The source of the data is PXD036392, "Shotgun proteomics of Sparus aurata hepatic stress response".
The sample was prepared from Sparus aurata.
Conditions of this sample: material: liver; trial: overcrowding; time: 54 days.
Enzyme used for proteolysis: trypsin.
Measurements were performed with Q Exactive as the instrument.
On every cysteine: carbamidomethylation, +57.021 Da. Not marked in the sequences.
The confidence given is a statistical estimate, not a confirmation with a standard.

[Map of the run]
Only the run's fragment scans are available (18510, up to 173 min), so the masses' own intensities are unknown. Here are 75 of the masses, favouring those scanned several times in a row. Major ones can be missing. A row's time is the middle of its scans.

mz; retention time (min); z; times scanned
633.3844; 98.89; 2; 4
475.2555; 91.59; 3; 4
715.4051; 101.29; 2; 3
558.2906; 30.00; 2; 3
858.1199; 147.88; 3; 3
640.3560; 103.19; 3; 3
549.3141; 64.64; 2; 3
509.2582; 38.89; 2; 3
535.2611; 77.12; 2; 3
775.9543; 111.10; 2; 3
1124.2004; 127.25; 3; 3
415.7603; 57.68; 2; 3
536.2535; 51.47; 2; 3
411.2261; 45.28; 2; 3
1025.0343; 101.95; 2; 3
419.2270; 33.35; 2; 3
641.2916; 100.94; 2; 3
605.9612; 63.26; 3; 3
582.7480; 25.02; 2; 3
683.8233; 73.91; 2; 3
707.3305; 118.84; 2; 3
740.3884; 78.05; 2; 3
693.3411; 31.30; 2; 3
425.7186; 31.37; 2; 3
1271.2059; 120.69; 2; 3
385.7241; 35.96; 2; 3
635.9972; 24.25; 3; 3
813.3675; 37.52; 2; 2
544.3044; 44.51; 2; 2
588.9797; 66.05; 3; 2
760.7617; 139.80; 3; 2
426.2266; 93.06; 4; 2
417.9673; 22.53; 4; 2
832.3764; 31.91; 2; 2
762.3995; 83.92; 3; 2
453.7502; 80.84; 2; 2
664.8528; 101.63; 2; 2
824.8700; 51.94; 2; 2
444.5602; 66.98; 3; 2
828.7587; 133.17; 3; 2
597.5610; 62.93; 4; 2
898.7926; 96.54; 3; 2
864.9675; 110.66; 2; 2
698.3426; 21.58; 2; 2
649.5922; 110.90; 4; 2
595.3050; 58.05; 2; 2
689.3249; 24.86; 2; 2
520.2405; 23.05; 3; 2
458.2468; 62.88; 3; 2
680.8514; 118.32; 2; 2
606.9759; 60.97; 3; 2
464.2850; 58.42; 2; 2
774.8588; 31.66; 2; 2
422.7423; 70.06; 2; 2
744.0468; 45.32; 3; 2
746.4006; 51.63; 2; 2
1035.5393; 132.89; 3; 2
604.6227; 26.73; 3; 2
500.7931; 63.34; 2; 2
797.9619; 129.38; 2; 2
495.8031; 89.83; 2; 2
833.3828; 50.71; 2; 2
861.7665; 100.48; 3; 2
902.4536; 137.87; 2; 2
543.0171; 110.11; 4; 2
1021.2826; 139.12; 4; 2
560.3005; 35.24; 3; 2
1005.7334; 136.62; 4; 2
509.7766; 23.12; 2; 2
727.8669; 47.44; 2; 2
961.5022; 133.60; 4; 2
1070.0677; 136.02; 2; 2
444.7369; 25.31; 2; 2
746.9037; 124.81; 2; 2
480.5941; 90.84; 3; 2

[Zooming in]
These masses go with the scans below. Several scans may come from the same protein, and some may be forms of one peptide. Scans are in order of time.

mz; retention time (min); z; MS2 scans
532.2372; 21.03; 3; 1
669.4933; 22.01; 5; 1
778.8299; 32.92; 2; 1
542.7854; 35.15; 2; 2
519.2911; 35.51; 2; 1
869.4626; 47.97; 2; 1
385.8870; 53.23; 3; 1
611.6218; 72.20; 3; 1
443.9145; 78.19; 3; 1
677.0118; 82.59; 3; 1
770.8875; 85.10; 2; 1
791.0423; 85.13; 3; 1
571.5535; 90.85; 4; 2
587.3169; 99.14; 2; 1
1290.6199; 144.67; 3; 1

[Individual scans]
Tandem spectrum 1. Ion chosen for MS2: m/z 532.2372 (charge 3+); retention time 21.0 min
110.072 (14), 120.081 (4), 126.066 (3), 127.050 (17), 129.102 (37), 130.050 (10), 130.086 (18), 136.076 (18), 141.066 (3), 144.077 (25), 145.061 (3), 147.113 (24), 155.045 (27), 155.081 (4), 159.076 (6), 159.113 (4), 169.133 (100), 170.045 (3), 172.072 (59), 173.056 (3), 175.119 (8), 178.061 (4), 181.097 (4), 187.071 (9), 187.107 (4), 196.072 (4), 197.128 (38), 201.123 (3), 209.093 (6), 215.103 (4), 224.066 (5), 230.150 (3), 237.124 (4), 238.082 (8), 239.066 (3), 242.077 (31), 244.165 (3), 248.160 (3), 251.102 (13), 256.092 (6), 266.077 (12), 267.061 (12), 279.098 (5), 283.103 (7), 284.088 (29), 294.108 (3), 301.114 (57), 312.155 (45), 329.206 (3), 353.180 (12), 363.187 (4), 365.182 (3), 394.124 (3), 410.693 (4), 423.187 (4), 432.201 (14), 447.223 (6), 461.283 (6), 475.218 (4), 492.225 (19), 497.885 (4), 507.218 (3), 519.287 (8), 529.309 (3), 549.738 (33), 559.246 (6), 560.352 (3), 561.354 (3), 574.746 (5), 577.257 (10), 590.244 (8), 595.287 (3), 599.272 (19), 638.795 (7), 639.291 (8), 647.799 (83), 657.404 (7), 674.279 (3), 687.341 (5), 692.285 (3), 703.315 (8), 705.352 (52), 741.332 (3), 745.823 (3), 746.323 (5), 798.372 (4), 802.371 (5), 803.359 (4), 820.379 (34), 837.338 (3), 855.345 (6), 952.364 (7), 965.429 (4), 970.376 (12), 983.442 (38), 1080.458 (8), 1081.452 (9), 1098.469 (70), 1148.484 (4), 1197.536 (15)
Annotated peaks: 147.113 y1 +K | 363.187 y3 +SE | 519.287 y4 +R | 705.352 y6 +GE | 353.180 y6^2 | 820.379 y7 +D | 410.693 y7^2 | 983.442 y8 +Y | 492.225 y8^2 | 1098.469 y9 +D | 549.738 y9^2 | 1197.536 y10 +V | 599.272 y10^2 | 647.799 y11^2 +P | 432.201 y11^3 | 475.218 y12^3 +E | 172.072 b2 +NG | 301.114 b3 +E | 129.102 y1-H2O | 130.086 y1-NH3 | 687.341 y6-H2O | 802.371 y7-H2O | 803.359 y7-NH3 | 965.429 y8-H2O | 1080.458 y9-H2O | 1081.452 y9-NH3 | 638.795 y11-H2O^2 | 639.291 y11-NH3^2 | 703.315 y12-H2O^2 | 155.045 b2-NH3 | 283.103 b3-H2O | 284.088 b3-NH3 | 144.077 a2 | 145.061 internal-DG-CO | 159.076 internal-GE-CO | 169.133 internal-PV-CO | 173.056 internal-DG | 187.071 internal-GE | 187.107 internal-VD-CO | 197.128 internal-PV | 215.103 internal-VD | 251.102 internal-DY-CO | 279.098 internal-DY | 312.155 internal-PVD | 394.124 internal-DYD | 590.244 internal-PVDYD | 136.076 imm(Y)
What it could be:
1. NGEPVDYDGERSEK	very strong, 99%
Source protein: Protein disulfide-isomerase A4 (PDIA4, A0A671WKI0)

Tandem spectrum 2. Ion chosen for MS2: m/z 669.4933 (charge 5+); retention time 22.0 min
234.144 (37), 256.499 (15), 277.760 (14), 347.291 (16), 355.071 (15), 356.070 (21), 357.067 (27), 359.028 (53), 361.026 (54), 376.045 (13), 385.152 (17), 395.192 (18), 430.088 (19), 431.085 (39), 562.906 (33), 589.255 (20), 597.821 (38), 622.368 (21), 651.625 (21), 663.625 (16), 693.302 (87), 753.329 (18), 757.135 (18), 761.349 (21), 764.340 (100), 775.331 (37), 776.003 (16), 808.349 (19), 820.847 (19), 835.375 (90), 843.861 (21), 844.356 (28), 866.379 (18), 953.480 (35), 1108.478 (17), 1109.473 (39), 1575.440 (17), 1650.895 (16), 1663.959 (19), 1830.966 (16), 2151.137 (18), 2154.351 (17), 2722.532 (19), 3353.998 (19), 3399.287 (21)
Annotated peaks: 234.144 y2 +SK | 693.302 y6 | 764.340 y7 +A | 835.375 y8 +A | 808.349 b14^2 | 843.861 b15^2 +A | 562.906 b15^3 | 775.331 b21^3 | 820.847 y16-NH3^2 | 395.192 internal-PPAE | 844.356 b15^2 M+1
What it could be:
1. TPSSSSTTYHEHYHAPPAEQDNAAASQEDSK	weak, 60%
Source protein: Ubiquinone biosynthesis protein (COQ9, A0A2D1CM49), if the peptide is right

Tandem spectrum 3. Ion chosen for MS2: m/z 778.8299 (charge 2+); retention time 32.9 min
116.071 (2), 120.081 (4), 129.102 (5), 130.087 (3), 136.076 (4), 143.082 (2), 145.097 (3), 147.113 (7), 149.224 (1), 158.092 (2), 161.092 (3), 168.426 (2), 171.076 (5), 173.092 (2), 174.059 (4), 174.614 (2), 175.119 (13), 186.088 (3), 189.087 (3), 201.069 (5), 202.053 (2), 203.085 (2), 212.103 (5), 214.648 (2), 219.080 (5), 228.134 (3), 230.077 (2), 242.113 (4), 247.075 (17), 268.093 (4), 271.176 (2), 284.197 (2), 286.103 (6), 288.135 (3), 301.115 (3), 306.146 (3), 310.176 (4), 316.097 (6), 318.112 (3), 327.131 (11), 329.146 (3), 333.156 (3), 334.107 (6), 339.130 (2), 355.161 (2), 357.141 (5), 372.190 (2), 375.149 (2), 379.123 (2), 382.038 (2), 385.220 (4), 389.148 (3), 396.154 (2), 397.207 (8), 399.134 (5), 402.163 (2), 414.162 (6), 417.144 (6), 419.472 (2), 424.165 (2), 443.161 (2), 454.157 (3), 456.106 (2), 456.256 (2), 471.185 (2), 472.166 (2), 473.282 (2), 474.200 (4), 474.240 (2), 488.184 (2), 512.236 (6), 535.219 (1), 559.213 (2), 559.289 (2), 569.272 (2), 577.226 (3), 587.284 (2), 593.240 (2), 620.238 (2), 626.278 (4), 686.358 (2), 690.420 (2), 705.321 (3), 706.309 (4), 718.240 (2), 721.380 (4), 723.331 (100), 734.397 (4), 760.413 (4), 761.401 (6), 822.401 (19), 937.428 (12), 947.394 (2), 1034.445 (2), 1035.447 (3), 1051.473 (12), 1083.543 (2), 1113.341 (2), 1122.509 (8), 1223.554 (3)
Annotated peaks: 147.113 y1 +K | 310.176 y2 +Y | 397.207 y3 +S | 512.236 y4 +D | 626.278 y5 +N | 723.331 y6 +P | 822.401 y7 +V | 937.428 y8 +D | 1051.473 y9 +N | 1122.509 y10 +A | 1223.554 y11 +T | 247.075 b2 +MD | 334.107 b3 +S | 620.238 b6 +TAN | 129.102 y1-H2O | 130.087 y1-NH3 | 705.321 y6-H2O | 706.309 y6-NH3 | 1034.445 y9-NH3 | 316.097 b3-H2O | 417.144 b4-H2O | 488.184 b5-H2O | 718.240 b7-NH3 | 219.080 a2 | 145.097 internal-TA-CO | 158.092 internal-AN-CO | 161.092 internal-ST-CO | 171.076 internal-ST-H2O | 173.092 internal-TA | 186.088 internal-AN | 189.087 internal-ST | 212.103 internal-PN | 230.077 internal-ND | 301.115 internal-AND | 327.131 internal-PND | 329.146 internal-NDV | 375.149 internal-DSTA | 402.163 internal-TAND | 414.162 internal-PNDS | 577.226 internal-PNDSY | 136.076 imm(Y) | 1035.447 y9-NH3 M+1
What it could be:
1. MDSTANDVPNDSYK	very strong, 99%
Source protein: Protein disulfide-isomerase A4 (PDIA4, A0A671WKI0)

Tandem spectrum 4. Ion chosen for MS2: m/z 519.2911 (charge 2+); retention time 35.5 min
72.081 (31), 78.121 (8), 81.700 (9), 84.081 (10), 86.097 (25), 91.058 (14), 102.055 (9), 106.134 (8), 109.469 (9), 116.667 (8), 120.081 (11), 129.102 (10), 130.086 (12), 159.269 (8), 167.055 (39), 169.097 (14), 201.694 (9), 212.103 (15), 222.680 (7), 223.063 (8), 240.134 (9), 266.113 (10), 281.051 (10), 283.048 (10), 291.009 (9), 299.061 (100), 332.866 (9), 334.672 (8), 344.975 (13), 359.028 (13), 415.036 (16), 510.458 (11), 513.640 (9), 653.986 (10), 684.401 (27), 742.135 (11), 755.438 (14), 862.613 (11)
Annotated peaks: 684.401 y6 | 755.438 y7 +A | 212.103 b2 +NP | 266.113 b3-NH3 | 240.134 internal-PAA | 72.081 imm(V) | 86.097 imm(L/I) | 102.055 imm(E)
What it could be:
1. NPAAPAEIVR	strong, 90%
Source protein: N-acetyltaurine hydrolase (PTER, A0A671VWX0)

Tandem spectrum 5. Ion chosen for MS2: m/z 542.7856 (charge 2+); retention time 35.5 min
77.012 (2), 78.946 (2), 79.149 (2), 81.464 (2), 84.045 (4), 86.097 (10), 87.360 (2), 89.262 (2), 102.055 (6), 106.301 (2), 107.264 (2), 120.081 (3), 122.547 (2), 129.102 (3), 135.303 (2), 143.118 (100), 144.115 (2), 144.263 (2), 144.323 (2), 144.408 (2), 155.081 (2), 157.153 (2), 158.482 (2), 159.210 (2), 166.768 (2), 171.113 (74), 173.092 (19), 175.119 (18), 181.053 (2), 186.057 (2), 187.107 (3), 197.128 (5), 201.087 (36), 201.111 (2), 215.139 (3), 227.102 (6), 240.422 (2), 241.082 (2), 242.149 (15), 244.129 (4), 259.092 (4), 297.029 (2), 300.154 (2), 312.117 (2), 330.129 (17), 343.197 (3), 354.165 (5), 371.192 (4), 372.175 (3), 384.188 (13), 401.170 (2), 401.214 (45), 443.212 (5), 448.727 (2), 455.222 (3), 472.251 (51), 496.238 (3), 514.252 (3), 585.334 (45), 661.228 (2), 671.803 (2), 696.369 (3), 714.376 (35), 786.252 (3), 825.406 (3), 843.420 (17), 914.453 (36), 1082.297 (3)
Annotated peaks: 175.119 y1 +R | 401.214 y3 +PE | 472.251 y4 +A | 585.334 y5 +L | 714.376 y6 +E | 843.420 y7 +E | 914.453 y8 +A | 171.113 b2 +AV | 242.149 b3 +A | 371.192 b4 +E | 384.188 y3-NH3 | 455.222 y4-NH3 | 696.369 y6-H2O | 825.406 y7-H2O | 448.727 y8-H2O^2 | 143.118 a2 | 343.197 a4 | 173.092 internal-AE-CO | 201.087 internal-AE | 227.102 internal-PE | 241.082 internal-EE-H2O | 259.092 internal-EE | 300.154 internal-VAE | 312.117 internal-AEE-H2O | 330.129 internal-AEE | 354.165 internal-EEL-H2O | 372.175 internal-EEL | 443.212 internal-AEEL | 84.045 imm(E-H2O) | 86.097 imm(L/I) | 102.055 imm(E)
What it could be:
1. AVAEELAPER	very strong, 99%
Source protein: Betaine homocysteine methyltransferase (BHMT, Q1KMD2)

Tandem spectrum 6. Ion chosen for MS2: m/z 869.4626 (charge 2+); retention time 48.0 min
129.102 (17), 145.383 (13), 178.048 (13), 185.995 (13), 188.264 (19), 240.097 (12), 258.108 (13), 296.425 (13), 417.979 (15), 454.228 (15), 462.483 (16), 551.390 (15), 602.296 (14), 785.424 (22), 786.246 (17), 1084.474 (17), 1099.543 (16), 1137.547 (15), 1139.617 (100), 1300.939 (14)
Annotated peaks: no ion series assigned
What it could be: unassigned

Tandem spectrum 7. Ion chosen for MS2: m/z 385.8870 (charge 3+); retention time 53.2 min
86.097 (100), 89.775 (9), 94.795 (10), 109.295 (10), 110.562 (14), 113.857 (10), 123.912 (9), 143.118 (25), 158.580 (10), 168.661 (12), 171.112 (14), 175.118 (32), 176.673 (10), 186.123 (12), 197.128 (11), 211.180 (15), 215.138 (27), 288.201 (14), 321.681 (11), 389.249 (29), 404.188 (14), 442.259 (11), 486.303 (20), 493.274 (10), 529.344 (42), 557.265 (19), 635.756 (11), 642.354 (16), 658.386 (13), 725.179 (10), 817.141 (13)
Annotated peaks: 175.118 y1 +R | 288.201 y2 +L | 389.249 y3 +T | 486.303 y4 +P | 493.274 y8^2 | 171.112 b2 +GI | 557.265 b5 +DRD | 186.123 y3-H2O^2 | 143.118 a2 | 197.128 internal-TL-H2O | 215.138 internal-TL | 86.097 imm(L/I)
What it could be:
1. GIDRDLPTLR	very strong, 99%
Source protein: N-acetyltaurine hydrolase (PTER, A0A671VWX0)

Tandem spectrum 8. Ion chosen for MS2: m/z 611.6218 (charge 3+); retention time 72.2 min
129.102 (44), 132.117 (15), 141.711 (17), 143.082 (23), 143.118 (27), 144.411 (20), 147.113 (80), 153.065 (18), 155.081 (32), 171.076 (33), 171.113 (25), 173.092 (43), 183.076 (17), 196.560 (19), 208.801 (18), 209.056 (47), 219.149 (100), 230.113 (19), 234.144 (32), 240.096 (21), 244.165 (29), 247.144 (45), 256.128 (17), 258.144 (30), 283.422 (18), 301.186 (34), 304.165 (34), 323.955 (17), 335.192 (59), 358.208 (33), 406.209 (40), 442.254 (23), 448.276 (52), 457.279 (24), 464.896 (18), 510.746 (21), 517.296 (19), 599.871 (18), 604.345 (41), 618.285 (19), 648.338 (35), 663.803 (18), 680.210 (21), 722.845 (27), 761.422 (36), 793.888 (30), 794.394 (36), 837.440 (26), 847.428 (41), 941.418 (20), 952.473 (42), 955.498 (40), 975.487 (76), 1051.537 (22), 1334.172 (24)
Annotated peaks: 147.113 y1 +K | 406.209 y3 +MQ | 648.338 y5 +LE | 761.422 y6 +L | 955.498 y8 +GH | 722.845 y12^2 | 618.285 b6 | 129.102 y1-H2O | 258.144 y2-NH3 | 663.803 y11-NH3^2 | 183.076 b2-H2O | 173.092 a2
What it could be:
1. EATSTQEMGHLLEMQK	strong, 90%
Source protein: a variant or close relative of Betaine homocysteine methyltransferase (BHMT, Q1KMD2)
Likely interfering peptide: VFGANEFVNPK, charge 2, m/z 611.32; its peaks: 244.165 y2 | 247.144 b2 | 304.165 b3 | 358.208 y3 | 457.279 y4 | 604.345 y5 | 847.428 y7 | 975.487 y9

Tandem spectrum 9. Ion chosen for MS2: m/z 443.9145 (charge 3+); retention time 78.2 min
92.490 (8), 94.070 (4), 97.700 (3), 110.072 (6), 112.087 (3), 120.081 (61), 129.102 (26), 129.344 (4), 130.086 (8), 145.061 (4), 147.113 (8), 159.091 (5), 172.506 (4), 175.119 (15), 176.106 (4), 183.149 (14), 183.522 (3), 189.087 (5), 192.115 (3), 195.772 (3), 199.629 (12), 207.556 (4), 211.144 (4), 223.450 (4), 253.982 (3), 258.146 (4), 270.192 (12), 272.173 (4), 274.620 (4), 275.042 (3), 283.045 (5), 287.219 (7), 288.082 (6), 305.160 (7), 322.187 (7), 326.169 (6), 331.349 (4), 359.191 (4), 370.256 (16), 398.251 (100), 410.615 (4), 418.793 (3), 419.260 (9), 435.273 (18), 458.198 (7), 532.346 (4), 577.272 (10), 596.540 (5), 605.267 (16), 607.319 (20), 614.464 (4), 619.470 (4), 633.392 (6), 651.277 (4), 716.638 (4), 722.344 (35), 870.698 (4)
Annotated peaks: 175.119 y1 +R | 322.187 y2 +F | 435.273 y3 +I | 607.319 y5 +GD | 722.344 y6 +D | 270.192 b2 +RL | 398.251 b3 +Q | 199.629 b3^2 | 305.160 y2-NH3 | 370.256 a3 | 183.149 internal-PL-CO | 211.144 internal-PL | 288.082 internal-DGD | 326.169 internal-PLD | 112.087 imm(R-NH3) | 120.081 imm(F)
What it could be:
1. RLQPLDGDIFR	very strong, 99%
Source protein: Regucalcin (RGN, A0A671YSJ5)

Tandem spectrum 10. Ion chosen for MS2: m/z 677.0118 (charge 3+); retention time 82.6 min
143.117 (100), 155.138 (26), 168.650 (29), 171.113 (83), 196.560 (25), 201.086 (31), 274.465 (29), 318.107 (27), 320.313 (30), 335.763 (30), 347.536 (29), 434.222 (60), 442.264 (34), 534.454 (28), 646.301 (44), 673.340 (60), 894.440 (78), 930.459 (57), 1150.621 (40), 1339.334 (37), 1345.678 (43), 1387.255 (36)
Annotated peaks: 434.222 y4 | 646.301 y6 +PD | 1345.678 y12 | 673.340 y12^2 | 894.440 y16^2 | 171.113 b2 +AV | 143.117 a2 | 201.086 internal-AE
What it could be:
1. AVAEELAPERGFLPDASEK	strong, 90%
Source protein: a variant or close relative of Betaine homocysteine methyltransferase (BHMT, Q1KMD2)

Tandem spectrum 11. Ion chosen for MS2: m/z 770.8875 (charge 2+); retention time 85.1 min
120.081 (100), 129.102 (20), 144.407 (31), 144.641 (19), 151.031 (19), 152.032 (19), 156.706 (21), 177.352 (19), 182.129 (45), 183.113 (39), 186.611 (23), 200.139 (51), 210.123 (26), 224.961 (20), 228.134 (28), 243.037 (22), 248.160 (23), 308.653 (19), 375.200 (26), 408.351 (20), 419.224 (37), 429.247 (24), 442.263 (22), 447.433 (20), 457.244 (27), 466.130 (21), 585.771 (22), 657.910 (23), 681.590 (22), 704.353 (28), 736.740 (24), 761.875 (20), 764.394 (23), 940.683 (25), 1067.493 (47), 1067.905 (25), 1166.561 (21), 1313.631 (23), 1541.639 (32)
Annotated peaks: 248.160 y2 +TK | 419.224 y4 +GN | 704.353 y7 +GEV | 1067.493 y10 +FTD | 1166.561 y11 +V | 1313.631 y12 +F | 228.134 b2 +QV | 375.200 b3 +F | 129.102 y1-H2O | 210.123 b2-H2O | 457.244 b4-NH3 | 200.139 a2 | 761.875 prec-H2O^2 | 120.081 imm(F)
What it could be:
1. QVFVFTDGEVGNTK	strong, 90%
Source protein: a variant or close relative of VIT domain-containing protein (LOC115566878, A0A671W195)

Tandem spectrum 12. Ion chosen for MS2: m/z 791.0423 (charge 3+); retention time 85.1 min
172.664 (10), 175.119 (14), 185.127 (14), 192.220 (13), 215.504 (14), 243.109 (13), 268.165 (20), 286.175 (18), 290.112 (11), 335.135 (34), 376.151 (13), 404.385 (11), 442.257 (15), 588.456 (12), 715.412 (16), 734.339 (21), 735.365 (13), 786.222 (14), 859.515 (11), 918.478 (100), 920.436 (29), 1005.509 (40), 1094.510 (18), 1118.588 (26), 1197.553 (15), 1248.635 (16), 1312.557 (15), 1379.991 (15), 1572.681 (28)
Annotated peaks: 175.119 y1 +R | 734.339 y5 | 920.436 y7 +SV | 1197.553 y9 +YN | 1312.557 y10 +D | 1572.681 y12 +PY | 185.127 b2 +IA | 286.175 b3 +T | 268.165 b3-H2O | 376.151 internal-PYD
What it could be:
1. IATLNQGTPYDYNSVMQYHR	strong, 90%
Source protein: Metalloendopeptidase (LOC115580129, A0A671UKZ9)

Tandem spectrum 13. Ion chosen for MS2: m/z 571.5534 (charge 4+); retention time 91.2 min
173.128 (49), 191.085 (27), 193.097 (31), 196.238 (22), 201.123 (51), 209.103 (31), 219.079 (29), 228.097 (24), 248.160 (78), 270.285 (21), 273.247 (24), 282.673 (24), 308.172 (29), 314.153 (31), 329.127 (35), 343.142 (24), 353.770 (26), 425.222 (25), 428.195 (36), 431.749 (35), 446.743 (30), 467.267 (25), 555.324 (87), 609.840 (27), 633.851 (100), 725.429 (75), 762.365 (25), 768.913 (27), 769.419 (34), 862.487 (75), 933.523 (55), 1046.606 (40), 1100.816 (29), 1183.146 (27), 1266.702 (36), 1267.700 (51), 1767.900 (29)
Annotated peaks: 248.160 y2 +TK | 555.324 y5 +HAV | 725.429 y7 +GI | 862.487 y8 +H | 431.749 y8^2 | 933.523 y9 +A | 467.267 y9^2 | 1046.606 y10 +L | 1266.702 y12 +GY | 633.851 y12^2 | 768.913 y15^2 +GNV | 201.123 b2 +IS | 314.153 b3-H2O | 173.128 a2 | 191.085 internal-SM-CO | 209.103 internal-AH | 219.079 internal-SM | 308.172 internal-HGI | 769.419 y15^2 M+1 | 1267.700 y12 M+1
What it could be:
1. ISMAGVTSGNVGYLAHGIHAVTK	strong, 90%
Source protein: Aspartate aminotransferase (GOT2, A0A671UCE4)

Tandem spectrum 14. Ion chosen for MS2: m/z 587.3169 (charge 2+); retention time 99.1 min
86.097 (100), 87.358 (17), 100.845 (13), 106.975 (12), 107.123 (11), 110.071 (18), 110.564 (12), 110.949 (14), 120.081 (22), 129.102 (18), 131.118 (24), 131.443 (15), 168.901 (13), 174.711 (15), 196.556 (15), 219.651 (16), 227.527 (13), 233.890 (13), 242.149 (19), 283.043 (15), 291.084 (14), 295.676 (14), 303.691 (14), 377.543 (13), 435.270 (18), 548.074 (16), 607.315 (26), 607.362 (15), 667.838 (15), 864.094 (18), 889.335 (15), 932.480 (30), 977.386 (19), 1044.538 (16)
Compared with scan 9, the neutral mass is about 156.10 Da lighter. Shared peaks include scan 9's y3 and y5. Moved by the same mass: that scan's b3 to 242.149 (b2 here).
Annotated peaks: 435.270 y3 +IFR | 607.315 y5 +GD | 932.480 y8 +PLD | 242.149 b2 +LQ | 86.097 imm(L/I) | 120.081 imm(F)
What it could be:
1. LQPLDGDIFR	strong, 90%
Source protein: Regucalcin (RGN, A0A671YSJ5)

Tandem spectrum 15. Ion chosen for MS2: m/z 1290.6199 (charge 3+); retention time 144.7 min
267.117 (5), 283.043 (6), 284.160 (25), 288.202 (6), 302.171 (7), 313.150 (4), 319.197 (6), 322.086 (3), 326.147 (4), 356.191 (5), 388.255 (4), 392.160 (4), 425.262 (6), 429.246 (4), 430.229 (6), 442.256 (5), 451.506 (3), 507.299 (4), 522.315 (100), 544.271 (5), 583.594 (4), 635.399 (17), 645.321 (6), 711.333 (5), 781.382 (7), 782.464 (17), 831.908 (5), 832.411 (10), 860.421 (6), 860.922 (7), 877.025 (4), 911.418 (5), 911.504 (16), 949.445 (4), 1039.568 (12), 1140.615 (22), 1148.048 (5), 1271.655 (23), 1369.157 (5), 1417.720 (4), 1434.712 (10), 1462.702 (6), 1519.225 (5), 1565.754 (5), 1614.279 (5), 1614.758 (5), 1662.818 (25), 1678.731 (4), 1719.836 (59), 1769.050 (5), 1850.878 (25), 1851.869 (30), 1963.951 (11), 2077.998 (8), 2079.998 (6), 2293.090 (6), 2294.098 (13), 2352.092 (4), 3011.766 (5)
Annotated peaks: 288.202 y2 +LR | 425.262 y3 +H | 522.315 y4 +P | 635.399 y5 +L | 782.464 y6 +F | 911.504 y7 +E | 1039.568 y8 +Q | 1140.615 y9 +T | 1271.655 y10 +M | 1434.712 y11 +Y | 1565.754 y12 +M | 1662.818 y13 +P | 831.908 y13^2 | 1719.836 y14 +G | 860.421 y14^2 | 1850.878 y15 +M | 1963.951 y16 +L | 2077.998 y17 +N | 2293.090 y19 +NT | 1462.702 y25^2 | 392.160 internal-PMY | 430.229 internal-TTLN | 860.922 y14^2 M+1 | 1851.869 y15 M+1 | 2294.098 y19 M+1
What it could be:
1. STVQKTTAEGMQTTLNTNLMGPMYMTQEFLPHLR	strong, 90%
Source protein: a variant or close relative of C-factor-like (LOC115575887, A0A671YXL5)

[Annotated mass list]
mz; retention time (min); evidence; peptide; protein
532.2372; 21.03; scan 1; NGEPVDYDGERSEK; PDIA4
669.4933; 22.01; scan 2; TPSSSSTTYHEHYHAPPAEQDNAAASQEDSK (uncertain); COQ9, if the peptide is right
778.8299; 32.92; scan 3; MDSTANDVPNDSYK; PDIA4
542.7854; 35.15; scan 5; AVAEELAPER; BHMT
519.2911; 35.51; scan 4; NPAAPAEIVR; PTER
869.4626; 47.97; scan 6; not assigned; -
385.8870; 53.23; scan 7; GIDRDLPTLR; PTER
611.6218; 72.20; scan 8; EATSTQEMGHLLEMQK; a variant or close relative of BHMT
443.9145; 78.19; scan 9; RLQPLDGDIFR; RGN
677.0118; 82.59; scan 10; AVAEELAPERGFLPDASEK; a variant or close relative of BHMT
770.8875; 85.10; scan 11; QVFVFTDGEVGNTK; a variant or close relative of VIT domain-containing protein (A0A671W195)
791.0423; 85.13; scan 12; IATLNQGTPYDYNSVMQYHR; Metalloendopeptidase (A0A671UKZ9)
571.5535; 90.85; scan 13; ISMAGVTSGNVGYLAHGIHAVTK; GOT2
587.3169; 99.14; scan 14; LQPLDGDIFR; RGN
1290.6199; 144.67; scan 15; STVQKTTAEGMQTTLNTNLMGPMYMTQEFLPHLR; a variant or close relative of C-factor-like (A0A671YXL5)

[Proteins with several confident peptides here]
- Scans 1 and 3: 2 peptides of Protein disulfide-isomerase A4 (PDIA4, A0A671WKI0). These scans cover residues 140-153 and 578-591 of its 640 residues.
- Scans 4 and 7: 2 peptides of N-acetyltaurine hydrolase (PTER, A0A671VWX0). These scans cover residues 102-111 and 205-214 of its 349 residues.
- Scans 5, 8 and 10: 3 peptides of Betaine homocysteine methyltransferase (BHMT, Q1KMD2) or of its close relatives.
- Scans 9 and 14: 2 peptides of Regucalcin (RGN, A0A671YSJ5). These scans cover residues 275-285 of its 301 residues.